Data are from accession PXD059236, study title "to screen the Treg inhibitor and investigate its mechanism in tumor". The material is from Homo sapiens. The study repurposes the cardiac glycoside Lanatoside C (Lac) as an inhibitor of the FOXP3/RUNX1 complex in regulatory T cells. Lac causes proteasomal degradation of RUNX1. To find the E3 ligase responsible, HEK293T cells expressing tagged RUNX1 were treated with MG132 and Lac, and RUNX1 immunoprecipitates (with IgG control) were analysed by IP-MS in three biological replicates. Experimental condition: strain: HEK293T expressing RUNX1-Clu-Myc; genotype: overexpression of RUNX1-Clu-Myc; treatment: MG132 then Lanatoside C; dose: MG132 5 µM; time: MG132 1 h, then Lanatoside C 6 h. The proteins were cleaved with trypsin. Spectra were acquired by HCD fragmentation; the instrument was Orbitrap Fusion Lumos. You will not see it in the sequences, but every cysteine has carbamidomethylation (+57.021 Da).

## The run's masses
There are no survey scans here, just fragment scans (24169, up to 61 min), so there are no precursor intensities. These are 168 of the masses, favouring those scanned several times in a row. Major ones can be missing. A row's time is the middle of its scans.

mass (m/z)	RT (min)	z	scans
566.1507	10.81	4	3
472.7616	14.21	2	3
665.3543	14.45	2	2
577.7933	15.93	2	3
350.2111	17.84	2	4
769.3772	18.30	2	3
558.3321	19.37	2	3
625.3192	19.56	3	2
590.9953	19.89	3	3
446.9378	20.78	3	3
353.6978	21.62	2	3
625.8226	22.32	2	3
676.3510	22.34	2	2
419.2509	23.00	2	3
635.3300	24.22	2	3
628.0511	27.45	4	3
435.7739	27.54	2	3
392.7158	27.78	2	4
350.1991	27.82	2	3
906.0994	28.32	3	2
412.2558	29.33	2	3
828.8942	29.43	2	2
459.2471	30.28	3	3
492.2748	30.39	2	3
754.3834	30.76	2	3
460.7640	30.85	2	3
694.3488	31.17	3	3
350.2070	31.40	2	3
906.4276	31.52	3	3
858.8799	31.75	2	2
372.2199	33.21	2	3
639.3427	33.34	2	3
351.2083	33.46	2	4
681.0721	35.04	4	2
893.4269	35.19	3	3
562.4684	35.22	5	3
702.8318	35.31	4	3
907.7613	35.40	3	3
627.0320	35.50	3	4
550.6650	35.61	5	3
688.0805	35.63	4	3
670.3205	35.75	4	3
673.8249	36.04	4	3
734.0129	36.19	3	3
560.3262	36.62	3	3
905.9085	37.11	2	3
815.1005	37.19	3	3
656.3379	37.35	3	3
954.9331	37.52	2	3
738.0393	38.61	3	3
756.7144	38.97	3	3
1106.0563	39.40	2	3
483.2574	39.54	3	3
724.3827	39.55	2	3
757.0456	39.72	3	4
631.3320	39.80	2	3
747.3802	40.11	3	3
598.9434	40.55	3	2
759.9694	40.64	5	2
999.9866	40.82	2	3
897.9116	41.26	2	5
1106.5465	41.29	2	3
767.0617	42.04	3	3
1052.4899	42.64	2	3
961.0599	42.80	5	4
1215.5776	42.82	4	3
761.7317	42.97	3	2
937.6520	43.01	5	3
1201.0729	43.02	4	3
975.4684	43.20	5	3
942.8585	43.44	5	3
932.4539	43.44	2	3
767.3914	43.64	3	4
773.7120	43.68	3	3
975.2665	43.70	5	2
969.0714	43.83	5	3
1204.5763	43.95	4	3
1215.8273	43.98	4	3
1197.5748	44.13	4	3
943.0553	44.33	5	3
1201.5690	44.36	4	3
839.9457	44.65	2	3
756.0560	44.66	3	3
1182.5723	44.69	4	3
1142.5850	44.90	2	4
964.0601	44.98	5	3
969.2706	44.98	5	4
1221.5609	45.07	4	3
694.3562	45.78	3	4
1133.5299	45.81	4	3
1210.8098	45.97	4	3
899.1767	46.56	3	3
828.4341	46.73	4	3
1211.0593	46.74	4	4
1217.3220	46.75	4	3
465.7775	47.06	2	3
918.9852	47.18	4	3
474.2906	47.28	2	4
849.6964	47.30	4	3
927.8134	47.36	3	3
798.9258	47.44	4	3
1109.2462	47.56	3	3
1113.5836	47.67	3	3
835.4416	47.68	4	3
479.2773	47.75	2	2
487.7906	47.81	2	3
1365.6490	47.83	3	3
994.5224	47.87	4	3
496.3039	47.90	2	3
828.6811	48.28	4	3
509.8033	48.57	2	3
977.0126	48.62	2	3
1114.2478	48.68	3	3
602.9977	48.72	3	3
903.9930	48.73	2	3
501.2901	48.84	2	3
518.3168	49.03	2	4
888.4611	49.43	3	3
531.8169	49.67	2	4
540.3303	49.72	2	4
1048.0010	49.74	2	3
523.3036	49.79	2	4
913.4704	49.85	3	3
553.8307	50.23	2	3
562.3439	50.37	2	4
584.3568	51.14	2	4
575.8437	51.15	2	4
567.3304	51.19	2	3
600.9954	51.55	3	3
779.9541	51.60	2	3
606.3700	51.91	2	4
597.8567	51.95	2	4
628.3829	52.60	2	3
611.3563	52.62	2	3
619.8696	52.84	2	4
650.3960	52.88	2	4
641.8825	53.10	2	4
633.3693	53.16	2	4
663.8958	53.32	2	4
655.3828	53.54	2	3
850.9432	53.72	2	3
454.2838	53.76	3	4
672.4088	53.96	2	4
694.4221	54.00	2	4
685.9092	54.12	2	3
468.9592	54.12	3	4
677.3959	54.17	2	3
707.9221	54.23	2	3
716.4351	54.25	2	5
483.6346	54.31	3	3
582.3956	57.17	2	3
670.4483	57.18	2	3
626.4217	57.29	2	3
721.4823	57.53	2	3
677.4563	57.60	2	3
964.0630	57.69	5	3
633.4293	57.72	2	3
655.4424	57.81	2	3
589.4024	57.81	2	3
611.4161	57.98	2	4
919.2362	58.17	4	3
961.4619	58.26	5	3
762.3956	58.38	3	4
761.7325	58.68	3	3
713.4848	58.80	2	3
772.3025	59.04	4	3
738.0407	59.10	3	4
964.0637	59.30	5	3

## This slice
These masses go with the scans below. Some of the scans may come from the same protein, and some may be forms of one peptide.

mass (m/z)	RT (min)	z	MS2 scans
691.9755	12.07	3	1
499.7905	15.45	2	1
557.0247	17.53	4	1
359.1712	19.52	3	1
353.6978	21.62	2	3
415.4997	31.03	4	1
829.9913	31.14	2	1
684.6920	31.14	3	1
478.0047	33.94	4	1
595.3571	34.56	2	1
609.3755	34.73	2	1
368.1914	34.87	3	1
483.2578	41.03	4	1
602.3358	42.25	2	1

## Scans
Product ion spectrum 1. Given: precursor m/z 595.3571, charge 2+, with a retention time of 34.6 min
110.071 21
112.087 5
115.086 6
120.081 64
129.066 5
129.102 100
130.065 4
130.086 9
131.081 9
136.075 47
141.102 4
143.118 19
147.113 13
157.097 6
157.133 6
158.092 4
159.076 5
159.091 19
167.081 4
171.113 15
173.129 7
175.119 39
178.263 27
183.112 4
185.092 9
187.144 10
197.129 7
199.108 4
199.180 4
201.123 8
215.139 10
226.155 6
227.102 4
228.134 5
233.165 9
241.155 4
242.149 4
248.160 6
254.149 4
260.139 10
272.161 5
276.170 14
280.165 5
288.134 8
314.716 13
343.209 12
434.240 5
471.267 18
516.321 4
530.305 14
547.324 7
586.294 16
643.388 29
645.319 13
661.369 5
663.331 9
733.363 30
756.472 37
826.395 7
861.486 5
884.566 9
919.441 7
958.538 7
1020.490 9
Peak annotations:
- y1 +R, 175.12
- y4 +QLN, 530.31
- y5 +I, 643.39
- y6 +L, 756.47
- y7 +K, 884.57
- y8^2 +F, 516.32
- b2 +SA, 159.08
- b4 +FK, 434.24
- b5 +L, 547.32
- y1-NH3, 158.09
- b3-H2O, 288.13
- a2, 131.08
- immonium R-NH3, 112.09
- immonium F, 120.08
Candidate: SAFKLIQLNR - 99%
Protein: pre-rRNA 2'-O-ribose RNA methyltransferase FTSJ3 (FTSJ3, Q8IY81)

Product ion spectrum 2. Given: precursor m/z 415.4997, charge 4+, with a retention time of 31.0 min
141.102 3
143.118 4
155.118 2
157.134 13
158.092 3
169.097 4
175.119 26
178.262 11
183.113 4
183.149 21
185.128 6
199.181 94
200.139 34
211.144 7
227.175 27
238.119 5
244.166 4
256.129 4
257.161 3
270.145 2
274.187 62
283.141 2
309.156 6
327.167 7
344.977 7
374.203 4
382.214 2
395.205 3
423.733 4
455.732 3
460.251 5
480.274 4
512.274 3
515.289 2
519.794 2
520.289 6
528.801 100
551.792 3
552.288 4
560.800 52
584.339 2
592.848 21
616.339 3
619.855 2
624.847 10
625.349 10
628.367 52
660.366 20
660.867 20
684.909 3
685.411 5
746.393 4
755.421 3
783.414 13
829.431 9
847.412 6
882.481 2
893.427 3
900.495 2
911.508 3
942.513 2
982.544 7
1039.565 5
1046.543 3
Peak annotations:
- y1 +R, 175.12
- y2 +V, 274.19
- y4 +GE, 460.25
- y6^2 +FR, 382.21
- y7^2 +M[Oxidation], 455.73
- y8^2 +I, 512.27
- y9^2 +P, 560.80
- y9^3, 374.20
- y10^2 +K, 624.85
- y11^2 +A, 660.37
- b2 +IL, 227.18
- y1-NH3, 158.09
- y2-NH3, 257.16
- y6-NH3, 746.39
- y7-NH3, 893.43
- y7-CH4SO^2, 423.73
- y8-CH4SO^2, 480.27
- y9-CH4SO^2, 528.80
- y9-H2O^2, 551.79
- y9-NH3^2, 552.29
- y10-CH4SO^2, 592.85
- y10-NH3^2, 616.34
- y11-CH4SO^2, 628.37
- a2, 199.18
- IA-CO internal, 157.13
- PI-CO internal, 183.15
- IA internal, 185.13
- AK internal, 200.14
- PI internal, 211.14
- y10^2 isotope, 625.35
- y11^2 isotope, 660.87
Candidate: ILIAKPIM[Oxidation]FRGEVR - 99%
Protein: Ras GTPase-activating protein-binding protein 2 (G3BP2, Q9UN86)

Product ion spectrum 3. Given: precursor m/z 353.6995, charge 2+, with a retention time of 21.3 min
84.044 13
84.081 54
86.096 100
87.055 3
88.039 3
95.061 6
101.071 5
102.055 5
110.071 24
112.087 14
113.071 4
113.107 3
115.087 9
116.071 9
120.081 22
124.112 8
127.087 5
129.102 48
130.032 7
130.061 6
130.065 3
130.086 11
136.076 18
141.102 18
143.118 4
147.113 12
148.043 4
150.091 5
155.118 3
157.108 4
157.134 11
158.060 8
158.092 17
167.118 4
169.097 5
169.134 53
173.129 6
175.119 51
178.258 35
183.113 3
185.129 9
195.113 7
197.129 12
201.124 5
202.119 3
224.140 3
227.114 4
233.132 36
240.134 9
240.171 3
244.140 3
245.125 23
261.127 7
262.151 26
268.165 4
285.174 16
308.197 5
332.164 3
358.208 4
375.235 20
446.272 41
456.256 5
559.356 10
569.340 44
Peak annotations:
- y1 +K, 147.11
- y5, 446.27
- y6 +L, 559.36
- b2 +M[Oxidation]L, 261.13
- y1-H2O, 129.10
- y1-NH3, 130.09
- b2-CH4SO, 197.13
- a2, 233.13
- immonium K-NH3, 84.08
- immonium L/I, 86.10
Candidate: M[Oxidation]LGKGGK - 95%
Protein: SERTA domain-containing protein 2 (SERTAD2, Q14140)

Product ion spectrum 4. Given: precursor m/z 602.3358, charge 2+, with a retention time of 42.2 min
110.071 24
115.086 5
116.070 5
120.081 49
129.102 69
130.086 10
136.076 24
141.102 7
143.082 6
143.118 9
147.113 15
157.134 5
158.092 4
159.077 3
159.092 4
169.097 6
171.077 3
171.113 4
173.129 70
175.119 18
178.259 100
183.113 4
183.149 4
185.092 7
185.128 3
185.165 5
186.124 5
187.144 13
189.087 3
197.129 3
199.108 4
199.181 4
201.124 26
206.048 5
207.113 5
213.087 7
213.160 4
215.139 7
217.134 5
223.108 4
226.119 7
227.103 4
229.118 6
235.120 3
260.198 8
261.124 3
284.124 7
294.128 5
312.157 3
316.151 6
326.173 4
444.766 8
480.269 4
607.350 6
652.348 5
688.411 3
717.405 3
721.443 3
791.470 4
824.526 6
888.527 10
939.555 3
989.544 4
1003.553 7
Peak annotations:
- y1 +K, 147.11
- y2 +I, 260.20
- y5 +SM[Oxidation]L, 607.35
- y7 +AL, 791.47
- y8 +P, 888.53
- y8^2, 444.77
- y9 +D, 1003.55
- b2 +SI, 201.12
- b3 +D, 316.15
- y1-H2O, 129.10
- y1-NH3, 130.09
- y8-CH4SO, 824.53
- y9-CH4SO, 939.56
- b2-H2O, 183.11
- a2, 173.13
- DPA internal, 284.12
- IDP internal, 326.17
Candidate: SIDPALSM[Oxidation]LIK - 99%
Protein: ESF1 homolog (ESF1, Q9H501)

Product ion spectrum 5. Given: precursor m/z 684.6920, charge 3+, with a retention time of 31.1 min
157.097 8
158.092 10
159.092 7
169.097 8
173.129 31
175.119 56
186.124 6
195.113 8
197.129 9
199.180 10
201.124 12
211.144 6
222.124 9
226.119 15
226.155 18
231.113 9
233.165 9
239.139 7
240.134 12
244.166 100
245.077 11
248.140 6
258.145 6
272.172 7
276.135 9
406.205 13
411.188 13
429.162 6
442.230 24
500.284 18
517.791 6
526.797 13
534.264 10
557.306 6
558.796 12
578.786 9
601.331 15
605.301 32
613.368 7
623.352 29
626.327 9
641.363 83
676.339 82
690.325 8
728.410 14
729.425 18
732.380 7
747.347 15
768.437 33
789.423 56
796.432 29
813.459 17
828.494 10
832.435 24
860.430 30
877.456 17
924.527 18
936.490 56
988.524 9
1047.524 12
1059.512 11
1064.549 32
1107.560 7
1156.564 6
Peak annotations:
- y1 +R, 175.12
- y4 +GSS, 406.21
- y5 +Q, 534.26
- y6 +A, 605.30
- y7 +A, 676.34
- y8 +I, 789.42
- y9 +F, 936.49
- y10 +Q, 1064.55
- b6, 690.33
- b7 +G, 747.35
- b8 +L, 860.43
- b9 +K, 988.52
- b10^2 +Q, 558.80
- y1-NH3, 158.09
- y10-NH3, 1047.52
- b6-CH4SO, 626.33
- b8-CH4SO, 796.43
- b9-CH4SO, 924.53
- a8, 832.44
Candidate: RGM[Oxidation]TVEGLKQFIAAQGSSR - 99%
Protein: Bifunctional glutamate/proline--tRNA ligase (EPRS1, P07814)

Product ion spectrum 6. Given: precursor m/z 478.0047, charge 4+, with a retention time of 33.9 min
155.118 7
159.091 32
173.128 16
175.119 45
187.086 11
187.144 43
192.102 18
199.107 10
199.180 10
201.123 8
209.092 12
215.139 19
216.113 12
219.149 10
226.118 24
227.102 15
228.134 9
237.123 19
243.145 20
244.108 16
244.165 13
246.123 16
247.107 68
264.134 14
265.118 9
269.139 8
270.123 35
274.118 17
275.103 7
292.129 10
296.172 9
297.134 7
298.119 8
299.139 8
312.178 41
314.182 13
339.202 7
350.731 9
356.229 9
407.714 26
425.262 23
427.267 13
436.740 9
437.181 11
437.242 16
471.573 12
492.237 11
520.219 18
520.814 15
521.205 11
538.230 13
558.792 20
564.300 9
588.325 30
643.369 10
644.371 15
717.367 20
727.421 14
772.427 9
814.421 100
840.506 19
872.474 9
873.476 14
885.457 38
Peak annotations:
- y1 +R, 175.12
- y2 +H, 312.18
- y3 +L, 425.26
- y4 +Y, 588.33
- y5 +E, 717.37
- y6 +P, 814.42
- y6^2, 407.71
- y7 +A, 885.46
- y9^2 +NK, 564.30
- b2 +QY, 292.13
- b2-H2O, 274.12
- b2-NH3, 275.10
- b3-H2O, 437.18
- b4-H2O, 538.23
- a2, 264.13
- NKA internal, 314.18
- LNK internal, 356.23
- LNKA internal, 427.27
Candidate: QYYTLLNKAPEYLHR - 99%
Protein: Ras GTPase-activating protein-binding protein 2 (G3BP2, Q9UN86)

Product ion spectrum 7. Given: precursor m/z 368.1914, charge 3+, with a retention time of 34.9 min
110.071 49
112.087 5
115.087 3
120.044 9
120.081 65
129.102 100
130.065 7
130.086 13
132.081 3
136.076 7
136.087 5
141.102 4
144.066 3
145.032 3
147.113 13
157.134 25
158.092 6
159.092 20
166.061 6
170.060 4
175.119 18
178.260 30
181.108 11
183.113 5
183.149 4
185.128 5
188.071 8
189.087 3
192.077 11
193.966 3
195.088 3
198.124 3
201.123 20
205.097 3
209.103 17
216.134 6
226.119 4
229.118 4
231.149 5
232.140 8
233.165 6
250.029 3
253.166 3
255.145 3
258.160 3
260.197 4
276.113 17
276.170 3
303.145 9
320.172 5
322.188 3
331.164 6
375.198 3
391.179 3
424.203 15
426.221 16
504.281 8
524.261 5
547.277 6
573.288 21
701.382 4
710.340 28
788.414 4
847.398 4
Peak annotations:
- y1 +W, 205.10
- y2 +W, 391.18
- y3 +R, 547.28
- y4 +Y, 710.34
- y5 +H, 847.40
- y5^2, 424.20
- b2 +AL, 185.13
- a2, 157.13
- LAH internal, 322.19
- immonium H, 110.07
- immonium R-NH3, 112.09
- immonium Y, 136.08
- immonium W, 159.09
Candidate: ALAHYRWW - 99%
Protein: Small ribosomal subunit protein uS7m (MRPS7, Q9Y2R9)

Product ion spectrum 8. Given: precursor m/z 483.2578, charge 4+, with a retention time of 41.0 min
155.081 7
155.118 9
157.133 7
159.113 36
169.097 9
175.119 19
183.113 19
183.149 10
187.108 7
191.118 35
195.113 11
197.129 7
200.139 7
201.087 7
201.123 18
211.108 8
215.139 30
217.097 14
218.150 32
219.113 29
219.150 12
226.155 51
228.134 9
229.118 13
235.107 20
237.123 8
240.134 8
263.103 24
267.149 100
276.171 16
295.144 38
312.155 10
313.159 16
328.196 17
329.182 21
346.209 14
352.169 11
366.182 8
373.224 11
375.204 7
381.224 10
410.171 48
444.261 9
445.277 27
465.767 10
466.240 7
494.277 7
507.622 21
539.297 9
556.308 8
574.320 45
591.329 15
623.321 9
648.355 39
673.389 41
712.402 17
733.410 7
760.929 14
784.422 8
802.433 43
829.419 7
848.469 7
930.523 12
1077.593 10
Peak annotations:
- y2 +AK, 218.15
- y3 +Q, 346.21
- y4 +V, 445.28
- y5 +E, 574.32
- y6 +V, 673.39
- y7 +E, 802.43
- y8 +K, 930.52
- y8^2, 465.77
- y9 +F, 1077.59
- y9^2, 539.30
- y11^2 +FA, 648.36
- y12^2 +K, 712.40
- y13^2 +P, 760.93
- y13^3, 507.62
- b2 +FF, 295.14
- b3 +D, 410.17
- y2-H2O, 200.14
- y2-NH3, 201.12
- y3-NH3, 329.18
- y5-H2O, 556.31
- y6-H2O^2, 328.20
- y7-H2O, 784.42
- a2, 267.15
- FA-CO internal, 191.12
- EV-H2O internal, 211.11
- FA internal, 219.11
- PK internal, 226.16
- VQ internal, 228.13
- EV internal, 229.12
- FD-CO internal, 235.11
- FD internal, 263.10
- KF internal, 276.17
- FAF internal, 366.18
- PKF internal, 373.22
- PKFA internal, 444.26
- KFAF internal, 494.28
- PKFAF internal, 591.33
Candidate: FFDPKFAFKEVEVQAK - 99%
Protein: pre-rRNA 2'-O-ribose RNA methyltransferase FTSJ3 (FTSJ3, Q8IY81)

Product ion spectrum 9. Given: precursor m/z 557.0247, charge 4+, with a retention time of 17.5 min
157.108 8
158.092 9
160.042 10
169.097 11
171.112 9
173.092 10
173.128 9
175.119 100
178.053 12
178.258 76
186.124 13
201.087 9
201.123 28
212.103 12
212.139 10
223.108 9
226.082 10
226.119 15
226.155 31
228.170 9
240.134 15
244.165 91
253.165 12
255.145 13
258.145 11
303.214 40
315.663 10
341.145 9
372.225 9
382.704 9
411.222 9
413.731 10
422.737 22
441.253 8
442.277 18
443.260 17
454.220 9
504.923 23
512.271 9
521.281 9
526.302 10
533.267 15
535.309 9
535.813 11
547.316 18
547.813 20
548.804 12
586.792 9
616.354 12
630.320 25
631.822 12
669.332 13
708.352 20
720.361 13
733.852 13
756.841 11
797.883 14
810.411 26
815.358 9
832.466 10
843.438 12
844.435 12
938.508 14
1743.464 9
Peak annotations:
- y1 +R, 175.12
- y5, 533.27
- y6 +P, 630.32
- y6^2, 315.66
- b5, 441.25
- b14^2, 669.33
- b15^2 +E, 733.85
- b16^2 +Q, 797.88
- y1-H2O, 157.11
- y1-NH3, 158.09
- b13-H2O^2, 631.82
- GADP internal, 341.15
Candidate: RGVGADPEARAEAGEQPGTAER at M+1 - 90%
Protein: Ribosomal RNA processing protein 1 homolog A (RRP1, P56182)

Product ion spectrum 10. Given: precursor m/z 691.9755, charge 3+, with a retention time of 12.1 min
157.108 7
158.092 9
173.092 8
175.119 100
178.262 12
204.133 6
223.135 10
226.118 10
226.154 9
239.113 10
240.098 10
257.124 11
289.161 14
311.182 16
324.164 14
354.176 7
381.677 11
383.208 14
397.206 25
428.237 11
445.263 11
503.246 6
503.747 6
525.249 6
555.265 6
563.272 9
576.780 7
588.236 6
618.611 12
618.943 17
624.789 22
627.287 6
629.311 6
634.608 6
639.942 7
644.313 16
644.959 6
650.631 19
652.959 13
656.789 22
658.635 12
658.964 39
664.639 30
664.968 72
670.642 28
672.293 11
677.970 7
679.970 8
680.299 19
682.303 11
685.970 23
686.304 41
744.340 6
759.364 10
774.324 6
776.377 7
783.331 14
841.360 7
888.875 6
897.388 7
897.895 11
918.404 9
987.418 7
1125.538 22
Peak annotations:
- y1 +R, 175.12
- y3 +NR, 445.26
- y3^2, 223.14
- y5^2 +SD, 324.16
- y6^2 +D, 381.68
- b3 +GPR, 311.18
- b8^2, 397.21
- b12^2, 656.79
- y1-H2O, 157.11
- y1-NH3, 158.09
- y3-NH3, 428.24
- y5-H2O, 629.31
- y6-H2O, 744.34
- y8-H2O, 987.42
- b8-NH3, 776.38
- parent-CH4SO^3, 670.64
- parent-H2O^3, 685.97
- parent-NH3^3, 686.30
Candidate: GPRPGRGDM[Oxidation]EQN[Deamidated]DSDNRR - 85%
Protein: Ras GTPase-activating protein-binding protein 2 (G3BP2, Q9UN86)

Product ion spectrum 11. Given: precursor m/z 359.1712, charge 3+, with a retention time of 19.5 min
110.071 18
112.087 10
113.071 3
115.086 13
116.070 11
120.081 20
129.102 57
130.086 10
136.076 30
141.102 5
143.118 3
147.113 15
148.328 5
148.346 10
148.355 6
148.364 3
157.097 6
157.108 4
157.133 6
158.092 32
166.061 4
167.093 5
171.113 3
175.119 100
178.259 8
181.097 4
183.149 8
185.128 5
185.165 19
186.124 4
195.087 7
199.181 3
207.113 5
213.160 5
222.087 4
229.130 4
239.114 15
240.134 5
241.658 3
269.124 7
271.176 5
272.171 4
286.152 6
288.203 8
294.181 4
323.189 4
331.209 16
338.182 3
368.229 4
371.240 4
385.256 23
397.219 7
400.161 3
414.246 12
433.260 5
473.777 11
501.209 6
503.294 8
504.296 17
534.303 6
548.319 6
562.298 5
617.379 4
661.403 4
Peak annotations:
- y1 +R, 175.12
- y3 +GV, 331.21
- b2 +TH, 239.11
- b4 +FD, 501.21
- y1-H2O, 157.11
- y1-NH3, 158.09
- HFD internal, 400.16
- immonium H, 110.07
- immonium R-NH3, 112.09
- immonium F, 120.08
Candidate: THFDPM[Oxidation]GVR - 95%
Protein: tRNA (guanine(27)-N(2))-dimethyltransferase (TRMT1L, Q7Z2T5)
Looks chimeric with: KERLYPLR/3 at m/z 358.89, with y2 288.20, y3 385.26, b3 414.25, y4 548.32, y5 661.40

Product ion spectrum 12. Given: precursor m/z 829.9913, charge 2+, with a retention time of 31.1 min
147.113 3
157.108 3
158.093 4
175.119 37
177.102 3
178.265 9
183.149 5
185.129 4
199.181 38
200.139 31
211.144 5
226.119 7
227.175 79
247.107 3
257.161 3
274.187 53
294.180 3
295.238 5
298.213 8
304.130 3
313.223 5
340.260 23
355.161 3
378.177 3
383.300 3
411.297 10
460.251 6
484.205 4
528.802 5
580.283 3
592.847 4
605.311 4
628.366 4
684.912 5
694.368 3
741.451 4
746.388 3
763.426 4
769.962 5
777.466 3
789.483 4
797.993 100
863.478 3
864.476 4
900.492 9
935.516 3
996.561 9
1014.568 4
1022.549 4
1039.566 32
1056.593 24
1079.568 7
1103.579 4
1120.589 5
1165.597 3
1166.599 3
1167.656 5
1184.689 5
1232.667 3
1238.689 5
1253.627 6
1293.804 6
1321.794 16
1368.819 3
The same neutral mass as scan 2, at another charge and at about the same time. The peaks in common include scan 2's b2, y1, y2 and y4.
Peak annotations:
- y1 +R, 175.12
- y2 +V, 274.19
- y4 +GE, 460.25
- y6 +FR, 763.43
- y9 +PIM[Oxidation], 1120.59
- b2 +IL, 227.18
- b3 +I, 340.26
- b4 +A, 411.30
- y1-H2O, 157.11
- y1-NH3, 158.09
- y2-NH3, 257.16
- y6-NH3, 746.39
- y9-CH4SO, 1056.59
- y10-CH4SO, 1184.69
- y12-CH4SO, 1368.82
- b12-CH4SO, 1321.79
- a2, 199.18
- a4, 383.30
- parent-CH4SO^2, 797.99
- LIA internal, 298.21
- IAK internal, 313.22
Candidate: ILIAKPIM[Oxidation]FRGEVR - 99%
Protein: Ras GTPase-activating protein-binding protein 2 (G3BP2, Q9UN86)

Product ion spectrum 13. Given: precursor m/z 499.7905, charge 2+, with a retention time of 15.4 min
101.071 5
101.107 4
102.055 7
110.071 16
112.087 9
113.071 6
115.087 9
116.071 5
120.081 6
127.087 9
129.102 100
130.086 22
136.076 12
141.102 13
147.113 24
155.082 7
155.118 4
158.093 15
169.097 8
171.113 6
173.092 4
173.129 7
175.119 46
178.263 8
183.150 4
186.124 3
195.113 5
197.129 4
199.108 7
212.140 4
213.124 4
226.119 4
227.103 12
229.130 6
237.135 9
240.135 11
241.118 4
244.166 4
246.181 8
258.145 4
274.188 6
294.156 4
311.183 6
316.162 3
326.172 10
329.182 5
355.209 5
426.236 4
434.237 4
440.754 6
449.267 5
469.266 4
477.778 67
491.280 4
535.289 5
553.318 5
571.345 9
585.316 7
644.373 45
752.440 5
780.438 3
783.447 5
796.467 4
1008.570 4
Peak annotations:
- y1 +R, 175.12
- y4 +TSA, 434.24
- y6 +PL, 644.37
- y8^2 +PR, 449.27
- b2 +TP, 199.11
- b3 +R, 355.21
- y1-NH3, 158.09
- y2-NH3, 229.13
- y3-NH3, 316.16
- y7-NH3, 783.45
- y8-NH3^2, 440.75
- a2, 171.11
- parent-NH3^2, 491.28
- immonium R-NH3, 112.09
Candidate: TPRPLTSAR - 99%
Protein: Ribosomal RNA processing protein 1 homolog A (RRP1, P56182)

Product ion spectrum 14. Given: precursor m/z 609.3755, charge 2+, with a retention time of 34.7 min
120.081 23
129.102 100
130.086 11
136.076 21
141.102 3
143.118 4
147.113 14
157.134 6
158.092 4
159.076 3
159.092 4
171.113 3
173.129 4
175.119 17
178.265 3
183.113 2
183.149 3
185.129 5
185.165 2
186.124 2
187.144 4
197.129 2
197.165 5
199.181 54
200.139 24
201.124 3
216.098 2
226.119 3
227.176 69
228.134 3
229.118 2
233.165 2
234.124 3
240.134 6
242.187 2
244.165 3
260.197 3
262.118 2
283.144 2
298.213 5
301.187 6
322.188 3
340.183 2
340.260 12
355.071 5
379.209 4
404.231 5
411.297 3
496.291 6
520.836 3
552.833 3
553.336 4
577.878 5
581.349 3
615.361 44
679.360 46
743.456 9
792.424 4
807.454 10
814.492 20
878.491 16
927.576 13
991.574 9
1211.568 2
Relative to scan 12, this peptide measures about 441.23 Da lighter. Shared peaks include that scan's b2, b3, b4 and y1. Shifted by that mass: that scan's y6 to 322.19 (y2 here), y9 to 679.36 (y5 here).
Peak annotations:
- y1 +R, 175.12
- y2 +F, 322.19
- y5 +PIM[Oxidation], 679.36
- y5^2, 340.18
- y6 +K, 807.45
- y6^2, 404.23
- y7 +A, 878.49
- y8 +I, 991.57
- y8^2, 496.29
- y9^2 +L, 552.83
- b2 +IL, 227.18
- b3 +I, 340.26
- b4 +A, 411.30
- y1-NH3, 158.09
- y5-CH4SO, 615.36
- y6-CH4SO, 743.46
- y7-CH4SO, 814.49
- y8-CH4SO, 927.58
- y9-CH4SO^2, 520.84
- a2, 199.18
- IA-CO internal, 157.13
- IA internal, 185.13
- AK internal, 200.14
- LIA internal, 298.21
- immonium F, 120.08
Candidate: ILIAKPIM[Oxidation]FR - 99%
Protein: Ras GTPase-activating protein-binding protein 2 (G3BP2, Q9UN86)

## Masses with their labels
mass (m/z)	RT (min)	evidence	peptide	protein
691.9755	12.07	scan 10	GPRPGRGDM[Oxidation]EQN[Deamidated]DSDNRR	G3BP2
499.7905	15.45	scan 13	TPRPLTSAR	RRP1
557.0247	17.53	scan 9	RGVGADPEARAEAGEQPGTAER at M+1	RRP1
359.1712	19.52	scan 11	THFDPM[Oxidation]GVR	TRMT1L
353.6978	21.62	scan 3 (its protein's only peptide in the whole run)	M[Oxidation]LGKGGK	SERTAD2 (rests on one peptide)
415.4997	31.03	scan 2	ILIAKPIM[Oxidation]FRGEVR	G3BP2
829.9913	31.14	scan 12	ILIAKPIM[Oxidation]FRGEVR	G3BP2
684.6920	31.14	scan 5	RGM[Oxidation]TVEGLKQFIAAQGSSR	EPRS1
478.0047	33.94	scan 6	QYYTLLNKAPEYLHR	G3BP2
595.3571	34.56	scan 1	SAFKLIQLNR	FTSJ3
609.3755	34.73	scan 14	ILIAKPIM[Oxidation]FR	G3BP2
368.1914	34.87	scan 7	ALAHYRWW	MRPS7
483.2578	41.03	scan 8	FFDPKFAFKEVEVQAK	FTSJ3
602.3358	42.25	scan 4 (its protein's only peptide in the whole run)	SIDPALSM[Oxidation]LIK	ESF1 (rests on one peptide)

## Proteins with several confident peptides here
- Scans 1 and 8: 2 peptides of pre-rRNA 2'-O-ribose RNA methyltransferase FTSJ3 (FTSJ3, Q8IY81). These scans cover residues 28-37 and 210-225 of its 847 residues.
- Scans 2, 6, 10, 12 and 14: 4 peptides of Ras GTPase-activating protein-binding protein 2 (G3BP2, Q9UN86). These scans cover residues 18-32, 306-323 and 388-401 of its 482 residues.
- Scans 9 and 13: 2 peptides of Ribosomal RNA processing protein 1 homolog A (RRP1, P56182). These scans cover residues 394-415 and 436-444 of its 461 residues.